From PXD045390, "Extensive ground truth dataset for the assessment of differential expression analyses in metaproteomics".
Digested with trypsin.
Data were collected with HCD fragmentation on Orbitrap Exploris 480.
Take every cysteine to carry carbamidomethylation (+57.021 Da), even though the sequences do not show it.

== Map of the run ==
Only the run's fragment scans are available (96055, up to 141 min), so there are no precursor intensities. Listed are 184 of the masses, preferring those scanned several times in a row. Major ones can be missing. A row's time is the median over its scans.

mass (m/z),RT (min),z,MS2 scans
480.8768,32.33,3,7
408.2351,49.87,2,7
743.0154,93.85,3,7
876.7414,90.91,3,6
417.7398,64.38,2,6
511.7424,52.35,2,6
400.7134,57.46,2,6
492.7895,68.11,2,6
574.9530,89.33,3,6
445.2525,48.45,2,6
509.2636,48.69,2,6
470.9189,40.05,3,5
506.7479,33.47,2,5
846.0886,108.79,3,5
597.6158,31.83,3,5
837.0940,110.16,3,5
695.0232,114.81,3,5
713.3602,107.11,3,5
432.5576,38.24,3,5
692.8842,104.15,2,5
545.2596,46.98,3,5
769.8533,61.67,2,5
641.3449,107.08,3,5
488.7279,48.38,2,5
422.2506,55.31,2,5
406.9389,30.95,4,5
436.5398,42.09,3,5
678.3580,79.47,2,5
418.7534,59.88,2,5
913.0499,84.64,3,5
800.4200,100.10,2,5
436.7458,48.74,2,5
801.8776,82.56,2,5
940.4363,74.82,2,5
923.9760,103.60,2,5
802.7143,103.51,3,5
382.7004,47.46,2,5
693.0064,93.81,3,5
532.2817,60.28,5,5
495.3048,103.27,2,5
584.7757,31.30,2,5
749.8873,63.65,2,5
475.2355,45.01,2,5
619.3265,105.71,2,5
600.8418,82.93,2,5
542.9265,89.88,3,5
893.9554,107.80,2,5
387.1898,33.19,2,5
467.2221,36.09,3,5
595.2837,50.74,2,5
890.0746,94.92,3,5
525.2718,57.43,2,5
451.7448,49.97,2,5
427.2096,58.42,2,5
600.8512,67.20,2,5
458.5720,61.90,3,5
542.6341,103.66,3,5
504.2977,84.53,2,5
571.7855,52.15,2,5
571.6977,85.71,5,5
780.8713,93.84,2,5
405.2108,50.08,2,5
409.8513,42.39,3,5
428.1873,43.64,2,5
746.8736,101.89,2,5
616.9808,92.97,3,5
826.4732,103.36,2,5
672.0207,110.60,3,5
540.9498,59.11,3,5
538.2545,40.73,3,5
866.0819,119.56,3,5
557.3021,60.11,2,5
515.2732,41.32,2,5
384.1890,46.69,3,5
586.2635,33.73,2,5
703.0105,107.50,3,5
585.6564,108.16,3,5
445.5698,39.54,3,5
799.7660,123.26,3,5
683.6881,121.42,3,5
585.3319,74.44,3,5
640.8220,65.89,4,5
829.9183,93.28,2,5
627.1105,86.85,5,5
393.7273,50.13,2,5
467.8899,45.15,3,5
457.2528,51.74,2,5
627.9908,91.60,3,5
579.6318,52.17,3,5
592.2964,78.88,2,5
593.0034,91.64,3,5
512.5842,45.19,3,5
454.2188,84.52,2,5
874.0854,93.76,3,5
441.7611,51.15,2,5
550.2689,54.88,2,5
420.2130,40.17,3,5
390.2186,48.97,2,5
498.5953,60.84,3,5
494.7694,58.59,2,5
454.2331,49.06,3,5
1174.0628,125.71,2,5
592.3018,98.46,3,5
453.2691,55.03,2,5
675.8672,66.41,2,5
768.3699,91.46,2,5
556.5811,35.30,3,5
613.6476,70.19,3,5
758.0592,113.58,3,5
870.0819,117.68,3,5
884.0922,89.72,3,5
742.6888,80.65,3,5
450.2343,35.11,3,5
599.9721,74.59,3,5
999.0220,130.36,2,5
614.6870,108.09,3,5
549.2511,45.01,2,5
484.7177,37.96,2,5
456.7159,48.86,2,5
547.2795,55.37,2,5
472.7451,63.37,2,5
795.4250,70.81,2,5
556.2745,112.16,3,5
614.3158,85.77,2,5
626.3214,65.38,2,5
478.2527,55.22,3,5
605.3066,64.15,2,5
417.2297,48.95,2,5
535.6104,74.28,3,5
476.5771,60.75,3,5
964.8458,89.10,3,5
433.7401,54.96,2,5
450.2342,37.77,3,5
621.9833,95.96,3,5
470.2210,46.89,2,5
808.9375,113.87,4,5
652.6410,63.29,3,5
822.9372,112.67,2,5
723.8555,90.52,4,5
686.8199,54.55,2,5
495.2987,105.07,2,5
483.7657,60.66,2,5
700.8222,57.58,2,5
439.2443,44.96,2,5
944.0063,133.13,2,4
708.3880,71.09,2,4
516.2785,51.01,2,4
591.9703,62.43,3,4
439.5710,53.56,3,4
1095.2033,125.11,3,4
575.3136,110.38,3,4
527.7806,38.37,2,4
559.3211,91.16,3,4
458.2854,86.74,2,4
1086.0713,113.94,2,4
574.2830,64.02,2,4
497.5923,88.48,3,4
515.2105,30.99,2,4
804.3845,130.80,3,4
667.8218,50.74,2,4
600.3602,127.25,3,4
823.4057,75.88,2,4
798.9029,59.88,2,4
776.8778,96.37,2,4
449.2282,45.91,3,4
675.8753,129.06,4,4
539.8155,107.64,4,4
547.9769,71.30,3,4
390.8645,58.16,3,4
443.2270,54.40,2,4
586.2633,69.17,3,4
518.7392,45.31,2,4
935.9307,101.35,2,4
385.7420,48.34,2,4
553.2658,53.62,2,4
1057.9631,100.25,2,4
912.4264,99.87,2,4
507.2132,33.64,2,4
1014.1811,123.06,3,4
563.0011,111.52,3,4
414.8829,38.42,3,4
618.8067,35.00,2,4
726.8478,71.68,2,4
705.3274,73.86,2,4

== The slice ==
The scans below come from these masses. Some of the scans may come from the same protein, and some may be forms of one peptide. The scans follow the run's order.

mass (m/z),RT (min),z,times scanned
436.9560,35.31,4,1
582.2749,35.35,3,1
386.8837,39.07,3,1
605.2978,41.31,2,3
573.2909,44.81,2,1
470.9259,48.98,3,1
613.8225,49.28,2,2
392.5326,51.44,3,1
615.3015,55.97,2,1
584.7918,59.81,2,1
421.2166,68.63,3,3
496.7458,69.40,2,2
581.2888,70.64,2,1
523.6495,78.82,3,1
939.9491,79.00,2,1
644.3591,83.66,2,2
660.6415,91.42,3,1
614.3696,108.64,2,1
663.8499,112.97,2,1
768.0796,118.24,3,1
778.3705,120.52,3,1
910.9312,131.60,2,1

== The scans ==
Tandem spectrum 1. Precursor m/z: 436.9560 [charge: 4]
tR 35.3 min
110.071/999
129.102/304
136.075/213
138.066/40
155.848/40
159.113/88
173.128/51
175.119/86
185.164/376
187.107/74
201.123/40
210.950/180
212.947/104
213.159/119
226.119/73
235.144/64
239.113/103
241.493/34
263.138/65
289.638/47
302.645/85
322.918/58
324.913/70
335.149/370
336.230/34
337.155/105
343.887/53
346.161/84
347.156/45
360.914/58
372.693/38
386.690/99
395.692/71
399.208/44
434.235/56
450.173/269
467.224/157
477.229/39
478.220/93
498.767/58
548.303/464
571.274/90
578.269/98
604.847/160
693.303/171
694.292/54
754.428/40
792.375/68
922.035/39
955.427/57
Interpreted peaks:
110.071	imm(H)
335.149	y2
450.173	y3
136.075	imm(Y)
693.303	y5
467.224	b4
337.155	b6-H2O^2
239.113	b2
386.690	b7-H2O^2
578.269	y4
478.220	y7^2
571.274	y9^2
159.113	int(SV-CO)
175.119	y1
302.645	b5^2
346.161	b6^2
187.107	int(SV)
395.692	b7^2
792.375	y6
263.138	int(VY)
235.144	int(VY-CO)
955.427	y7
173.128	int(TV-CO)
289.638	y4^2
347.156	y5^2
201.123	int(TV)
477.229	b8^2
Top candidate: HTVEHSVYVDKDCR, 0.99
From: Phosphinothricin N-acetyltransferase (pat, Q1MJJ5, Rhizobium johnstonii)

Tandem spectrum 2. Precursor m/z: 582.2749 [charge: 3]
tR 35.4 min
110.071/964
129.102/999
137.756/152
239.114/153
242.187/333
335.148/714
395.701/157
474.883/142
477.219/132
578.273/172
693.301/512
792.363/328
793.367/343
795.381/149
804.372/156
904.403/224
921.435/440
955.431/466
Same neutral mass as scan 1, at another charge and at about the same time. Recurring here: scan 1's b2, b7^2, b8^2, y2, y4, y5, y6 and y7.
Interpreted peaks:
110.071	imm(H)
335.148	y2
693.301	y5
955.431	y7
792.363	y6
578.273	y4
395.701	b7^2
804.372	y13^2
239.114	b2
795.381	y13-H2O^2
477.219	b8^2
Top candidate: HTVEHSVYVDKDCR, 0.99
From: Phosphinothricin N-acetyltransferase (pat, Q1MJJ5, Rhizobium johnstonii)

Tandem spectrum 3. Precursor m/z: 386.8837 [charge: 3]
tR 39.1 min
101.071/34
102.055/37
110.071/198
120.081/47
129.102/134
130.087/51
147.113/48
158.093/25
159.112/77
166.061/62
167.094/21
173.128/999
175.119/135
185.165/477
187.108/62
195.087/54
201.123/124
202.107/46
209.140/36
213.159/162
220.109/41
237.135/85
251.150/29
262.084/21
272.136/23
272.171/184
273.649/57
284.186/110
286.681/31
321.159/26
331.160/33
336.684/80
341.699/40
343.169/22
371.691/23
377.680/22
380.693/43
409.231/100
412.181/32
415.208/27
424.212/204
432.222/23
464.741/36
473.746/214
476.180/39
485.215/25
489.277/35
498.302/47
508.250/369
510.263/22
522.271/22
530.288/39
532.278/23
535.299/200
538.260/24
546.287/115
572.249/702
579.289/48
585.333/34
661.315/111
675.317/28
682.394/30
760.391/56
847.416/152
Interpreted peaks:
185.165	a2
473.746	y8^2
424.212	y7^2
110.071	imm(H)
272.171	y2
213.159	b2
847.416	y7
175.119	y1
546.287	y4
661.315	y5
409.231	y3
273.649	y4^2
760.391	y6
380.693	y6^2
530.288	y9^2
464.741	y8-H2O^2
331.160	y5^2
415.208	y7-H2O^2
158.093	y1-NH3
371.691	y6-H2O^2
Top candidate: VLVSVDHHPR, 0.99
From: histidine kinase (kdpD, Q1M608, Rhizobium johnstonii)

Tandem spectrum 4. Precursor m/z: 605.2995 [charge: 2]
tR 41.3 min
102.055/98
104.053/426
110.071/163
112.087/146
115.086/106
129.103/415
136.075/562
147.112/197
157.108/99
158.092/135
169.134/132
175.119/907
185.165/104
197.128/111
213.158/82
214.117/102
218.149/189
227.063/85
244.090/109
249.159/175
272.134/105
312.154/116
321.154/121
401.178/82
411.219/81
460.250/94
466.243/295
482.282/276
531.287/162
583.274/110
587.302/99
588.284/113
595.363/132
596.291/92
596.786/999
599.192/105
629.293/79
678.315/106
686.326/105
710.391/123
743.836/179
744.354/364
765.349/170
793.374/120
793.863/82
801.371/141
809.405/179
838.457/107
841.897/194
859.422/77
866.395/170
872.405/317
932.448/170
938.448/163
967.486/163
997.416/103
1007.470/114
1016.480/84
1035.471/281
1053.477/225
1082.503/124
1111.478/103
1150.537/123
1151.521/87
Interpreted peaks:
596.786	prec-NH3^2
175.119	y1
136.075	imm(Y)
744.354	b6
872.405	b8
466.243	y4
1035.471	b9
1053.477	y9
809.405	y7
938.448	y8
112.087	imm(R-NH3)
801.371	b7
158.092	y1-NH3
321.154	y2-NH3
1007.470	a9
678.315	y6-H2O
272.134	b2
157.108	y1-H2O
102.055	imm(E)
596.291	prec-H2O^2
401.178	b3
Top candidate: RDELTEGAYR, 0.99
From: Ribosomal-protein-alanine acetyltransferase (RL1060, Q1MKE8, Rhizobium johnstonii)

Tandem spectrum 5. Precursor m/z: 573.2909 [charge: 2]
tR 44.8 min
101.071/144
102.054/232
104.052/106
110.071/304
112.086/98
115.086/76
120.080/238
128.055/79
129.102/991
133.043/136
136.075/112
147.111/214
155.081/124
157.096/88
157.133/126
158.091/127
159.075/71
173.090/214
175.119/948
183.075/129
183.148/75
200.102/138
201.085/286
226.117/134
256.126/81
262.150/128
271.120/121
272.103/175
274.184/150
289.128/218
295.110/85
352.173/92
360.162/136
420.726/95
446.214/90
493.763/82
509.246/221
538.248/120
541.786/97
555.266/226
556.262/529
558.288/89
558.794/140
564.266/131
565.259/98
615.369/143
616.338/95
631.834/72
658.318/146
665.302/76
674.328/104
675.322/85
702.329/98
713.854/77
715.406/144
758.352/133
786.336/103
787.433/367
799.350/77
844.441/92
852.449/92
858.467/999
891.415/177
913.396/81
Interpreted peaks: no ion series assigned
Top candidate: unidentified

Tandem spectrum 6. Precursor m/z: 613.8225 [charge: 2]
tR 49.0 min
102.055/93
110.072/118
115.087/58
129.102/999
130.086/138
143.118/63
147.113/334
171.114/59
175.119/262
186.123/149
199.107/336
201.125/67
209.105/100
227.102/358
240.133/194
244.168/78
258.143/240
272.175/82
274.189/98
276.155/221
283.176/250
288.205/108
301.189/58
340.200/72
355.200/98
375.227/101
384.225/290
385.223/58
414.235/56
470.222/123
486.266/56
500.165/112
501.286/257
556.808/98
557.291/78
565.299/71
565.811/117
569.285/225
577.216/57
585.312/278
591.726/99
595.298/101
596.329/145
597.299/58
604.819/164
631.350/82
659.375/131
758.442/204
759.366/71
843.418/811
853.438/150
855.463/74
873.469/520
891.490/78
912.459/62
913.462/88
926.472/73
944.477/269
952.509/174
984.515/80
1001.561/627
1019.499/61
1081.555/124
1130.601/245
Interpreted peaks:
843.418	y7
384.225	b4
944.477	y8
175.119	y1
283.176	b3
604.819	prec-H2O^2
274.189	y2
102.055	imm(E)
631.350	y5
926.472	y8-H2O
565.299	y10^2
385.223	y3-H2O
Top candidate: PGKTPDEVEVR, 0.99
From: Endonuclease III (nth, Q1MBI7, Rhizobium johnstonii)

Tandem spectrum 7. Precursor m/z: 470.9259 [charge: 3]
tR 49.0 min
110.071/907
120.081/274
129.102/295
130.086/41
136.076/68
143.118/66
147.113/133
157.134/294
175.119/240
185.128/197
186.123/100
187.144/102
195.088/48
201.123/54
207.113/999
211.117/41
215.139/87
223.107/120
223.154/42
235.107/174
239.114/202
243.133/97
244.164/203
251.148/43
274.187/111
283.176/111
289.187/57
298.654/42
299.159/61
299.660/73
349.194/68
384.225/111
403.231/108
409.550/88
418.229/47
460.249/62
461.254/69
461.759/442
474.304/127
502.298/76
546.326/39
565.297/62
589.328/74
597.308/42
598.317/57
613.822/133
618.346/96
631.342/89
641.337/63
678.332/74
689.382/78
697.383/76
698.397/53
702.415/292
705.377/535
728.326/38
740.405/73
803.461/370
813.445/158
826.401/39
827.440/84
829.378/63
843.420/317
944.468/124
Against scan 6, this peptide measures about 184.13 Da heavier. Recurring here: that scan's y1, y2, y5, y7, y8 and y10^2.
Interpreted peaks:
843.420	y7
157.134	a2
175.119	y1
185.128	b2
613.822	y11^2
944.468	y8
274.187	y2
403.231	y3
631.342	y5
409.550	y11^3
502.298	y4
565.297	y10^2
826.401	y7-NH3
Top candidate: LAPGKTPDEVEVR, 0.99
From: Endonuclease III (nth, Q1MBI7, Rhizobium johnstonii)
Another precursor seems to contribute: SFSSIEAAK, 2+, precursor 470.24. Ions: y1 147.113, b2 235.107, y3 289.187, y4 418.229, y6 618.346, y7 705.377

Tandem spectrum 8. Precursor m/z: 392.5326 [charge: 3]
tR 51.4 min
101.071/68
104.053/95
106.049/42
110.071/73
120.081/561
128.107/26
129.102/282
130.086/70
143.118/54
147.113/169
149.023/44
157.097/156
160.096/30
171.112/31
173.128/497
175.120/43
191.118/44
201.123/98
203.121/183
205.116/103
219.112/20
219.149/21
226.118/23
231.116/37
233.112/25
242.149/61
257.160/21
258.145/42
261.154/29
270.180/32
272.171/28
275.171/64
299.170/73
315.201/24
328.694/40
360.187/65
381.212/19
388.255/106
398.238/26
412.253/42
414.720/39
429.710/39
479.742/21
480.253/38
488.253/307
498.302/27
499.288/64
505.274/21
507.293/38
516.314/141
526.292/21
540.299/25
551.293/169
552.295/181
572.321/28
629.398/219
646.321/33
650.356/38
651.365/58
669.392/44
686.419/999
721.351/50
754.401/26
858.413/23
Interpreted peaks:
120.081	imm(F)
488.253	y4-NH3
129.102	y1-H2O
147.113	y1
104.053	imm(M)
110.071	imm(H)
130.086	y1-NH3
721.351	y6
191.118	a2
429.710	y7^2
261.154	y2
858.413	y7
505.274	y4
219.112	b2
Top candidate: FAVHSEMLNK, 0.99
From: VOC domain-containing protein (pRL90295, Q1M8E7, Rhizobium johnstonii)

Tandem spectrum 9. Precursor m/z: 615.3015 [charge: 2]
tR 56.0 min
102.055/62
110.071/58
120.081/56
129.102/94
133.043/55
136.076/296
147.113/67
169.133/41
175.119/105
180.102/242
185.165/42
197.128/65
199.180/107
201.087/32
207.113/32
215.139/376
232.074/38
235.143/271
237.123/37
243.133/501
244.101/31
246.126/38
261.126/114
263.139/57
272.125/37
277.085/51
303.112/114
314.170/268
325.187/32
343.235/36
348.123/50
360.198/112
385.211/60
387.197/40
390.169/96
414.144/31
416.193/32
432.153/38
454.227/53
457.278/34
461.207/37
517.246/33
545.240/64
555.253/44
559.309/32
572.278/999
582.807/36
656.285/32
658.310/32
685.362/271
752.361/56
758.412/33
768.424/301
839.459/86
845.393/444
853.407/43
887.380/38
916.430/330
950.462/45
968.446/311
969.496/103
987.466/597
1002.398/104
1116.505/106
Interpreted peaks:
572.278	y5
987.466	y9
243.133	b2
845.393	y7
215.139	a2
916.430	y8
685.362	y6
314.170	b3
303.112	int(AAC)
360.198	y3
1116.505	y10
175.119	y1
545.240	b5
102.055	imm(E)
385.211	b4
133.043	imm(C(cam))
555.253	y5-NH3
432.153	int(EAAC)
232.074	int(AC)
272.125	int(EAA)
517.246	a5
201.087	int(EA)
416.193	int(AACI)
Top candidate: IEAACIPDNAR, 0.99
From: Ribosomal-protein-alanine acetyltransferase (RL1060, Q1MKE8, Rhizobium johnstonii)

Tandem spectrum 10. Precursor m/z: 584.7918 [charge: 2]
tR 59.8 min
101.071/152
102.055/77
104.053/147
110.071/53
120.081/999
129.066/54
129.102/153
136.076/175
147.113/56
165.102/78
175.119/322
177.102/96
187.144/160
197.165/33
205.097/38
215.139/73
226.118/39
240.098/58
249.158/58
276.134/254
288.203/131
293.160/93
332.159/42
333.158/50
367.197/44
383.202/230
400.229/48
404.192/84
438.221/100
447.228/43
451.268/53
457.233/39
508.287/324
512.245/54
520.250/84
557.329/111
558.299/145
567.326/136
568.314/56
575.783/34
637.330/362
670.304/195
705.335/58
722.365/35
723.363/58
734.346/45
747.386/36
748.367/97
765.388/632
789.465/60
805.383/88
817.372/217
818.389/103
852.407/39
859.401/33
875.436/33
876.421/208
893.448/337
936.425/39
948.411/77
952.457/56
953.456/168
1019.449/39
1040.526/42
Interpreted peaks:
120.081	imm(F)
765.388	y6
637.330	y5
893.448	y7
508.287	y4
175.119	y1
276.134	b3
383.202	y6^2
876.421	y7-NH3
136.076	imm(Y)
101.071	a2
288.203	y2
438.221	y7-H2O^2
748.367	y6-NH3
177.102	int(GF-CO)
404.192	b4
102.055	imm(E)
512.245	y8-NH3^2
129.066	b2
451.268	y3
333.158	int(GFQ)
447.228	y7^2
205.097	int(GF)
575.783	prec-H2O^2
875.436	y7-H2O
Top candidate: AGFQQEGYLR, 0.99
From: Ribosomal-protein-alanine acetyltransferase (RL1060, Q1MKE8, Rhizobium johnstonii)
Another precursor seems to contribute: FKASNGEAMFSSEGYK, 3+, precursor 584.93. Ions: y1 147.113, y3 367.197, y6 670.304, b7 734.346, b8 805.383, y7 817.372, b9 936.425, y8 948.411, y9 1019.449

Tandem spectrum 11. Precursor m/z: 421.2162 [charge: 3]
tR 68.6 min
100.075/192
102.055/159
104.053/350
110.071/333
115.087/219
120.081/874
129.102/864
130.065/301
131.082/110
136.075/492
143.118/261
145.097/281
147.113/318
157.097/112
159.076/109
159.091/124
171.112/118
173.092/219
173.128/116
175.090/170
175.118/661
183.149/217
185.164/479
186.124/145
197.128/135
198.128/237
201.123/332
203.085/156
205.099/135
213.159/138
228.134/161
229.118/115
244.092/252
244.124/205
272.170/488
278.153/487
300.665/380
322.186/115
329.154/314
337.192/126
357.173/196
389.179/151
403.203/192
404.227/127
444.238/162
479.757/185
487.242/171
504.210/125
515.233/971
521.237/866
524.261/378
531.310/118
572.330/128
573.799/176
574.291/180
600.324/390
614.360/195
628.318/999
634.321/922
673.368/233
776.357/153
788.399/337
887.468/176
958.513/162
Interpreted peaks:
120.081	imm(F)
175.118	y1
278.153	y4-NH3^2
104.053	imm(M)
788.399	y6
110.071	imm(H)
145.097	a2
673.368	y5
173.092	b2
479.757	y8^2
887.468	y7
958.513	y8
444.238	y7^2
572.330	y4
337.192	y5^2
322.186	y2
Top candidate: ATMAVDTHIFR, 0.99
From: Endonuclease III (nth, Q1MBI7, Rhizobium johnstonii)
Another precursor seems to contribute: GRDWIINEMK, 3+, precursor 421.22. Ions: y1 147.113, b3 329.154, b4 515.233, y4 521.237, b5 628.318, y5 634.321

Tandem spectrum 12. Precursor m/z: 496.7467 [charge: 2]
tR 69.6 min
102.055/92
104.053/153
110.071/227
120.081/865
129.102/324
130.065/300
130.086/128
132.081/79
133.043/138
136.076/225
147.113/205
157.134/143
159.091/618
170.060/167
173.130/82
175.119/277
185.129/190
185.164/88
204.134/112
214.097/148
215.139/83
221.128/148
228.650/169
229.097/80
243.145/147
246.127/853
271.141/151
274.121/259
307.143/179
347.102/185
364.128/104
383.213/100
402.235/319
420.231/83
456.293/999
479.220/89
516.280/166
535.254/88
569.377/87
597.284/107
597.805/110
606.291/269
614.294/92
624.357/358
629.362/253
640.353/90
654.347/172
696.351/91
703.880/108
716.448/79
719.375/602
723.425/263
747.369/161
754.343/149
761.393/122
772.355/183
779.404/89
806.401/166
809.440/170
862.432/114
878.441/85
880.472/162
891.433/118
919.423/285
Interpreted peaks:
246.127	a2
719.375	y6
129.102	y1-H2O
606.291	y5
274.121	b2
147.113	y1
307.143	y2
133.043	a1
130.086	y1-NH3
535.254	y4
420.231	y3
Top candidate: CIIADLCK, 0.99
From: Endonuclease III (nth, Q1MBI7, Rhizobium johnstonii)

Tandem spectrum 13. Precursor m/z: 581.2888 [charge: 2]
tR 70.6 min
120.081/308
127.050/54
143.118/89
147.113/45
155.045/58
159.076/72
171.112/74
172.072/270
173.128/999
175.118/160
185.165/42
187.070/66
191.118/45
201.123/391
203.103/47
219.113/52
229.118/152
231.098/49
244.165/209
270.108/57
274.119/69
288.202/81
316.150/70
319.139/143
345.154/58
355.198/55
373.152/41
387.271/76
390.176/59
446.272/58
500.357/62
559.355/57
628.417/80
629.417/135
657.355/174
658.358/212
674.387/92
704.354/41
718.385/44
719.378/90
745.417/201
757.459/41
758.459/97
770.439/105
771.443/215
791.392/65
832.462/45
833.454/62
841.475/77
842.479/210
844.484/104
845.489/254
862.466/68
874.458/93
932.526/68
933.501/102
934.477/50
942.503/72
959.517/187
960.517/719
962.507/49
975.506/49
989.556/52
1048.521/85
Interpreted peaks:
745.417	y7
657.355	y6-NH3
175.118	y1
874.458	y8
674.387	y6
288.202	y2
159.076	a2
187.070	b2
446.272	y4
559.355	y5
270.108	b3-H2O
975.506	y9
Top candidate: DATEADLSAIR, 0.90
From: Phosphinothricin N-acetyltransferase (pat, Q1MJJ5, Rhizobium johnstonii)
Another precursor seems to contribute: GNFAIANVEPK, 2+, precursor 580.31. Ions: y1 147.113, b2 172.072, y2 244.165, b3 319.139, b4 390.176, y7 770.439, y8 841.475

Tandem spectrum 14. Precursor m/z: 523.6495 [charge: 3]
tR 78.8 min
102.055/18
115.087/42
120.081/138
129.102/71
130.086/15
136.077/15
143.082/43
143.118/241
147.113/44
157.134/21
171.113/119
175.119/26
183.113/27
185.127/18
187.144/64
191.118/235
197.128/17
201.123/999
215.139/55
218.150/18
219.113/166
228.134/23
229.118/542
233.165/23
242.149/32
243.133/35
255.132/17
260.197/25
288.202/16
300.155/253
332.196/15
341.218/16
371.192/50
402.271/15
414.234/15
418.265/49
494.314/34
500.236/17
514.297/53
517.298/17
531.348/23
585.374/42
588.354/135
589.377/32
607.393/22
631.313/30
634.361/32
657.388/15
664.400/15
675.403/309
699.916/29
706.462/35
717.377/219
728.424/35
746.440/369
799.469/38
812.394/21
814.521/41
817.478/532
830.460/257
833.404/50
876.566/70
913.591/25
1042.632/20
Interpreted peaks:
143.118	a2
171.113	b2
585.374	y5
814.521	y7
242.149	b3
699.916	y13^2
175.119	y1
913.591	y8
1042.632	y9
102.055	imm(E)
414.234	b5
664.400	y12^2
Top candidate: GLAATLEVTKPVITR, 0.85
From: MarR family transcriptional regulator (RL0223, Q1MMU0, Rhizobium johnstonii)
Another precursor seems to contribute: DLAASGLGTLK, 2+, precursor 523.30. Ions: y1 147.113, b2 229.118, y2 260.197, b3 300.155, b4 371.192, y4 418.265, y5 531.348, y7 675.403, y8 746.440, y9 817.478

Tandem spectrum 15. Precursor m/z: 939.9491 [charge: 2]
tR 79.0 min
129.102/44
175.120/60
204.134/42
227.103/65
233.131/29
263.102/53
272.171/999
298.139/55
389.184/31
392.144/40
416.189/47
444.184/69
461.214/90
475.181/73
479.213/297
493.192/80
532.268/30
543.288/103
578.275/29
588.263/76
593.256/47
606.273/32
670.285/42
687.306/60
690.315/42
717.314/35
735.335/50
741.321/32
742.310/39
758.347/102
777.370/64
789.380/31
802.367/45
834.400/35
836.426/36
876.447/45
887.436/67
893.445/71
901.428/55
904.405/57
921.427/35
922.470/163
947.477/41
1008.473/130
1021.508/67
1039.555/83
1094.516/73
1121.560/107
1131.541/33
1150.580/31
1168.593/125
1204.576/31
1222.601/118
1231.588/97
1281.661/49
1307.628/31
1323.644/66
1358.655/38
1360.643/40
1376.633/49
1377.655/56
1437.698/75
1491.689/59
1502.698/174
Interpreted peaks: no ion series assigned
Top candidate: not identified
Some peaks fit a peptide that may have been co-isolated: AGDEANTTIDGTFANVER, 2+, precursor 940.94. Ions: y1 175.120, y7 836.426, y8 893.445, y9 1008.473, y10 1121.560, y11 1222.601, y13 1437.698

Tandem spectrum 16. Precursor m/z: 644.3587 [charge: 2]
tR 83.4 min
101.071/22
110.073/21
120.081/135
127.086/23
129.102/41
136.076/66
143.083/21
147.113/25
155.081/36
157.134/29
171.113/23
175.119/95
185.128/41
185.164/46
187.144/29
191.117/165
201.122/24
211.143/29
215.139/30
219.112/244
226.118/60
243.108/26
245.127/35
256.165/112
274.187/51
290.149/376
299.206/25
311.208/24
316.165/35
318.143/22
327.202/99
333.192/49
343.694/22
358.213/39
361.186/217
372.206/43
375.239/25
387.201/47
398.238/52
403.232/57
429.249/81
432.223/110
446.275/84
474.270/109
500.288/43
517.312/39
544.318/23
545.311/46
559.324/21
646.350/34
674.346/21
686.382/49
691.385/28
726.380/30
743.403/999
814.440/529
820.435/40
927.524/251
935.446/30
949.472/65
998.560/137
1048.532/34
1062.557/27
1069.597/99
Interpreted peaks:
743.403	y7
814.440	y8
290.149	b3
927.524	y9
219.112	b2
361.186	b4
191.117	a2
998.560	y10
120.081	imm(F)
256.165	int(AAL)
474.270	b5
327.202	int(AALA)
1069.597	y11
175.119	y1
446.275	a5
403.232	y3
274.187	y2
333.192	a4
545.311	b6
372.206	y7^2
185.128	int(AL)
517.312	a6
646.350	y6
726.380	y7-NH3
157.134	int(AL-CO)
559.324	y5
143.083	int(AA)
Top candidate: AFAALAPSGVEVR, 0.99
From: CRP/FNR family transcriptional regulator protein (pRL100211, Q1M7U2, Rhizobium johnstonii)
Another precursor seems to contribute: GPALEEFGQAIR, 2+, precursor 644.33. Ions: b2 155.081, b3 226.118, y5 544.318, y6 691.385, y7 820.435, y8 949.472, y9 1062.557

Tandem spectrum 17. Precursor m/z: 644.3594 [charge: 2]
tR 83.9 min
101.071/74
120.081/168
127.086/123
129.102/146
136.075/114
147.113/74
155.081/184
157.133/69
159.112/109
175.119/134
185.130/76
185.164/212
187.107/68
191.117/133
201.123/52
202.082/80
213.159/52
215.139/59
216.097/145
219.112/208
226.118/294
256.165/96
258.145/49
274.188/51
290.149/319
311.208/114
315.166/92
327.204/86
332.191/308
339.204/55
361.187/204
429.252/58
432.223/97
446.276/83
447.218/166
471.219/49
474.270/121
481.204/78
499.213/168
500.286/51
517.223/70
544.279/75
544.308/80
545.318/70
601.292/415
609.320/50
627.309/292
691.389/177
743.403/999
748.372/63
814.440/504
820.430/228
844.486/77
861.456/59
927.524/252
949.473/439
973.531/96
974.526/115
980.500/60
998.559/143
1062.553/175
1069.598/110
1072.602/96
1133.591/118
Same precursor as scan 16 and at about the same time. The peaks in common include that scan's b5, y1, y2, y7, y8, y9, y10 and y11.
Interpreted peaks:
743.403	y7
814.440	y8
290.149	b3
927.524	y9
219.112	b2
361.187	b4
120.081	imm(F)
998.559	y10
175.119	y1
191.117	a2
474.270	b5
1069.598	y11
256.165	int(AAL)
315.166	y6-NH3^2
327.204	int(AALA)
446.276	a5
274.188	y2
Top candidate: AFAALAPSGVEVR, 0.99
From: CRP/FNR family transcriptional regulator protein (pRL100211, Q1M7U2, Rhizobium johnstonii)
Another precursor seems to contribute: GPALEEFGQAIR, 2+, precursor 644.33. Ions: b2 155.081, b3 226.118, b4 339.204, y6 691.389, y7 820.430, y8 949.473, y9 1062.553, y10 1133.591

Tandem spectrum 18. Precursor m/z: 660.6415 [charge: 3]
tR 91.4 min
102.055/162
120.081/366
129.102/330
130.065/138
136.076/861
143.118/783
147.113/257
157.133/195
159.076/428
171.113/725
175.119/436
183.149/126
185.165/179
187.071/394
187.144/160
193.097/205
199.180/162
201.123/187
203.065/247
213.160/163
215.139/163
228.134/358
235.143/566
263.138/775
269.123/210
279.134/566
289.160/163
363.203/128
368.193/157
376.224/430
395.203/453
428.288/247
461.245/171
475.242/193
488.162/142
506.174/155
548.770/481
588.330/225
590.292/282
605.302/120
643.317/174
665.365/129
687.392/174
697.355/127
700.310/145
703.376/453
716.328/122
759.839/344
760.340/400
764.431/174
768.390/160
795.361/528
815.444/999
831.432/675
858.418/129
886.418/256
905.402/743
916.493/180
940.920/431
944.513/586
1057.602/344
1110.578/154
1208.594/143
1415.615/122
Interpreted peaks:
136.076	imm(Y)
143.118	a2
905.402	y15^2
171.113	b2
795.361	y13^2
548.770	y8^2
395.203	y3
175.119	y1
940.920	y16^2
760.340	y12^2+i
120.081	imm(F)
228.134	b3
759.839	y12^2
716.328	y11^2
Top candidate: VAGYASYGDWRPFDGYR, 0.99
From: Phosphinothricin N-acetyltransferase (pat, Q1MJJ5, Rhizobium johnstonii)
Another precursor seems to contribute: VYLLQLETGQR, 2+, precursor 660.37. Ions: b2 263.138, b3 376.224, y4 461.245, y5 590.292, y6 703.376, y7 831.432, y8 944.513, y9 1057.602

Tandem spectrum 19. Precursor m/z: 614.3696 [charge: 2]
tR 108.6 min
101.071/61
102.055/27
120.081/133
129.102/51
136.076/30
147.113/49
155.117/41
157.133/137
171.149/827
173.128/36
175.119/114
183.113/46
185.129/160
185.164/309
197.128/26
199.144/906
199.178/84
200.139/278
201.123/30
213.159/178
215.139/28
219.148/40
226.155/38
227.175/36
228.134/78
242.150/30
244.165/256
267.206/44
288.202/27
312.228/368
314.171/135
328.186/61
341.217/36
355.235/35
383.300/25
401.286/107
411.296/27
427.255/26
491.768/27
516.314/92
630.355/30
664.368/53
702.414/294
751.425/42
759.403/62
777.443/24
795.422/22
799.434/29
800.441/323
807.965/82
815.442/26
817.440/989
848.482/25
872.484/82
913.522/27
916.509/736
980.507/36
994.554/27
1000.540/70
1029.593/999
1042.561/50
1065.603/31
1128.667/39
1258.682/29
Interpreted peaks:
1029.593	y9
817.440	y7
199.144	b2
171.149	a2
916.509	y8
312.228	b3
185.164	int(VL-CO)
702.414	y6
213.159	int(VL)
175.119	y1
401.286	y3
516.314	y4
328.186	int(LVD)
1128.667	y10
227.175	int(LL)
799.434	y7-H2O
411.296	b4
288.202	y2
427.255	int(VLVD)
383.300	a4
Top candidate: VVLVDSVDLLR, 0.99
From: CRP/FNR family transcriptional regulator protein (pRL100211, Q1M7U2, Rhizobium johnstonii)
Another precursor seems to contribute: NLLIRPDTAALSSFVPK, 3+, precursor 614.69. Ions: y1 147.113, b2 228.134, y2 244.165, b3 341.217, y6 664.368, y8 848.482, b10 1065.603

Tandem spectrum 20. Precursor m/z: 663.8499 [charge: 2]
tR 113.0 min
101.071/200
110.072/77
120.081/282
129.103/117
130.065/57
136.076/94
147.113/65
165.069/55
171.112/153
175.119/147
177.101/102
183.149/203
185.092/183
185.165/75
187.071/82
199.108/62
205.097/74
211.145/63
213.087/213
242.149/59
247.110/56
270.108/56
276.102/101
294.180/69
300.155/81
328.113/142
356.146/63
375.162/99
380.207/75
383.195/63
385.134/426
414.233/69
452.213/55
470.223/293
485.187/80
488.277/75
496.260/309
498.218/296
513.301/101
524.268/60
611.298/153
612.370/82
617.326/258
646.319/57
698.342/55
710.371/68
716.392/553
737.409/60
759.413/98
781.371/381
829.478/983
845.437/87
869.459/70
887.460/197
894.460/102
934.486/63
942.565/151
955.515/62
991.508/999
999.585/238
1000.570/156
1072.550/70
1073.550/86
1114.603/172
Interpreted peaks:
829.478	y7
716.392	y6
385.134	b4
498.218	b5
470.223	a5
617.326	y5
999.585	y9
213.087	b2
185.092	a2
1114.603	y10
611.298	b6
942.565	y8
175.119	y1
328.113	b3
488.277	y4
710.371	b7
934.486	b9-H2O
383.195	int(PDGI)
270.108	int(PDG)
Top candidate: DPDGIIVELAER, 0.99
From: VOC domain-containing protein (pRL90295, Q1M8E7, Rhizobium johnstonii)
Another precursor seems to contribute: LGATAVVM[Oxidation]QLPIGAETEFK, 3+, precursor 664.35. Ions: y1 147.113, b2 171.112, b3 242.149, y2 294.180, b5 414.233, b6 513.301, y4 524.268, b7 612.370, y7 781.371, b9 887.460, y8 894.460, y9 991.508

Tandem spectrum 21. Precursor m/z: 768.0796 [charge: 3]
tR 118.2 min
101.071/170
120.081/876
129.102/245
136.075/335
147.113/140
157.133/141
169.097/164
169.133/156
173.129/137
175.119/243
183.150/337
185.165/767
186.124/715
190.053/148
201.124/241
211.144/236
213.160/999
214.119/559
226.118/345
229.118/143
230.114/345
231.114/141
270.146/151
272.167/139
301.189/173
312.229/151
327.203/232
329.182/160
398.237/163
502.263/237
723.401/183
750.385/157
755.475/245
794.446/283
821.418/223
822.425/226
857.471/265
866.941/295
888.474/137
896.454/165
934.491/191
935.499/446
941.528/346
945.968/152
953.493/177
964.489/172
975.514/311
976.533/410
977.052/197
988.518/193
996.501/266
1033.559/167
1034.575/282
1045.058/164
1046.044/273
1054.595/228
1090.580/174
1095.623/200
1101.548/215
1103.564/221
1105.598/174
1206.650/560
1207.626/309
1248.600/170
Interpreted peaks:
120.081	imm(F)
186.124	a2
214.119	b2
175.119	y1
502.263	y4
327.203	b3
988.518	y18^2
723.401	y13^2
101.071	imm(Q)
896.454	y16^2
1045.058	y19^2
398.237	b4
329.182	int(LSQ)
Top candidate: NVIALSQMLVDQFGGKVPETR, 0.90
From: Endonuclease III (nth, Q1MBI7, Rhizobium johnstonii)

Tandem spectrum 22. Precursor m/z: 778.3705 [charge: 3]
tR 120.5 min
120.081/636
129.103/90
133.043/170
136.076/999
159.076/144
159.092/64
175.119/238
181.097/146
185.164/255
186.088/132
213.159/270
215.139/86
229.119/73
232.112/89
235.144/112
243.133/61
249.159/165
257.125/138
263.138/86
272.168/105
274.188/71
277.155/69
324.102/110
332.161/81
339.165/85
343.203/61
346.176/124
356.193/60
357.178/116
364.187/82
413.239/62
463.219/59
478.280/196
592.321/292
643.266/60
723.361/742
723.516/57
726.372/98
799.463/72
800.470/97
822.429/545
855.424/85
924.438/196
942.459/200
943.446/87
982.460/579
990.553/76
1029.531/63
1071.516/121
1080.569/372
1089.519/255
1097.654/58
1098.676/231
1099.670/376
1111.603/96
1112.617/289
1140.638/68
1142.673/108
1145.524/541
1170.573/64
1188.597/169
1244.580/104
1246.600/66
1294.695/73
Interpreted peaks:
136.076	imm(Y)
723.361	y6
120.081	imm(F)
982.460	y8
822.429	y7
1145.524	y9
592.321	y5
213.159	b2
185.164	a2
1089.519	b10
175.119	y1
942.459	b9
924.438	b9-H2O
478.280	y4
133.043	imm(C(cam))
1188.597	b11
257.125	int(QQ)
186.088	int(GQ)
1071.516	b10-H2O
357.178	int(VAEG)
235.144	int(VY-CO)
324.102	int(YC)
1244.580	y10
726.372	b7
263.138	int(VY)
855.424	b8
274.188	y2
1170.573	b11-H2O
413.239	b4
463.219	int(ESFV)
Top candidate: IVAEGQQESFVYCVMNGFVR, 0.99
From: CRP/FNR family transcriptional regulator protein (pRL100211, Q1M7U2, Rhizobium johnstonii)

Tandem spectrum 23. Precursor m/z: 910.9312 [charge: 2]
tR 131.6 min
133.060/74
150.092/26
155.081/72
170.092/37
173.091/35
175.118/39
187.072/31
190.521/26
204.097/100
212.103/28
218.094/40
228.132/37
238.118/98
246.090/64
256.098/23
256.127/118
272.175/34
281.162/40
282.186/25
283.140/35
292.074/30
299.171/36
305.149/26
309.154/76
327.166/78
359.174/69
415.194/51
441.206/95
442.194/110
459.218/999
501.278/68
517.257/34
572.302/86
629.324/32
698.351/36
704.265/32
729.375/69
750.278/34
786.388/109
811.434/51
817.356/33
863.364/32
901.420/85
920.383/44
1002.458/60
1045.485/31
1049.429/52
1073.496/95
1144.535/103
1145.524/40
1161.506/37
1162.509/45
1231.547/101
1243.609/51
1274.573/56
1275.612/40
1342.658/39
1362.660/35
Interpreted peaks:
459.218	y5
256.127	int(PGT)
442.194	y5-NH3
1144.535	b9-H2O
1231.547	b10-H2O
204.097	y2
238.118	int(PGT-H2O)
441.206	y5-H2O
572.302	y6
327.166	int(PGTA)
133.060	y1
155.081	int(PG)
1049.429	b8
415.194	b3
1162.509	b9
920.383	b7
1362.660	b11
173.091	int(TA)
272.175	a2
629.324	b5
187.072	y2-NH3
305.149	y3
Top candidate: WLDLTCMELSLPGTAN, 0.99
From: Phosphinothricin N-acetyltransferase (pat, Q1MJJ5, Rhizobium johnstonii)

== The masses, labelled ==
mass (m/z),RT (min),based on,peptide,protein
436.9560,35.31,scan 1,HTVEHSVYVDKDCR,pat
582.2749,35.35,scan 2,HTVEHSVYVDKDCR,pat
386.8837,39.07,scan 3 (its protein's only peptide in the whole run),VLVSVDHHPR,kdpD (rests on one peptide)
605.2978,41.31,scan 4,RDELTEGAYR,Ribosomal-protein-alanine acetyltransferase (Q1MKE8)
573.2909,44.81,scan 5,unknown,-
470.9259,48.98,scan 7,LAPGKTPDEVEVR,nth
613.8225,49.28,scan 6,PGKTPDEVEVR,nth
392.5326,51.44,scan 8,FAVHSEMLNK,VOC domain-containing protein (Q1M8E7)
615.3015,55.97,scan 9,IEAACIPDNAR,Ribosomal-protein-alanine acetyltransferase (Q1MKE8)
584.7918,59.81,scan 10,AGFQQEGYLR,Ribosomal-protein-alanine acetyltransferase (Q1MKE8)
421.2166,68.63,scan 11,ATMAVDTHIFR,nth
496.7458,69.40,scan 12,CIIADLCK,nth
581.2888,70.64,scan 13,DATEADLSAIR,pat
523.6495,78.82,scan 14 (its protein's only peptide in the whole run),GLAATLEVTKPVITR,MarR family transcriptional regulator (Q1MMU0) (rests on one peptide)
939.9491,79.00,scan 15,unknown,-
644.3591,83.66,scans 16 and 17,AFAALAPSGVEVR,CRP/FNR family transcriptional regulator protein (Q1M7U2)
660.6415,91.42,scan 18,VAGYASYGDWRPFDGYR,pat
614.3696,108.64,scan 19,VVLVDSVDLLR,CRP/FNR family transcriptional regulator protein (Q1M7U2)
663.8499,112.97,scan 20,DPDGIIVELAER,VOC domain-containing protein (Q1M8E7)
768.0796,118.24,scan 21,NVIALSQMLVDQFGGKVPETR,nth
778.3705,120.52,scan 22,IVAEGQQESFVYCVMNGFVR,CRP/FNR family transcriptional regulator protein (Q1M7U2)
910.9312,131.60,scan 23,WLDLTCMELSLPGTAN,pat

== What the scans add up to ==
- Scans 1, 2, 13, 18 and 23: 4 peptides of Phosphinothricin N-acetyltransferase (pat, Q1MJJ5, Rhizobium johnstonii). These scans cover residues 21-31, 78-108 and 168-183 of its 183 residues.
- Scans 4, 9 and 10: 3 peptides of Ribosomal-protein-alanine acetyltransferase (RL1060, Q1MKE8, Rhizobium johnstonii). These scans cover residues 41-50, 131-141 and 149-158 of its 188 residues.
- Scans 6, 7, 11, 12 and 21: 5 peptides of Endonuclease III (nth, Q1MBI7, Rhizobium johnstonii). These scans cover residues 127-147, 172-182, 189-201 and 236-243 of its 268 residues.
- Scans 8 and 20: 2 peptides of VOC domain-containing protein (pRL90295, Q1M8E7, Rhizobium johnstonii). These scans cover residues 95-104 and 110-121 of its 127 residues.
- Scans 16, 17, 19 and 22: 3 peptides of CRP/FNR family transcriptional regulator protein (pRL100211, Q1M7U2, Rhizobium johnstonii). These scans cover residues 40-59, 195-207 and 210-220 of its 223 residues.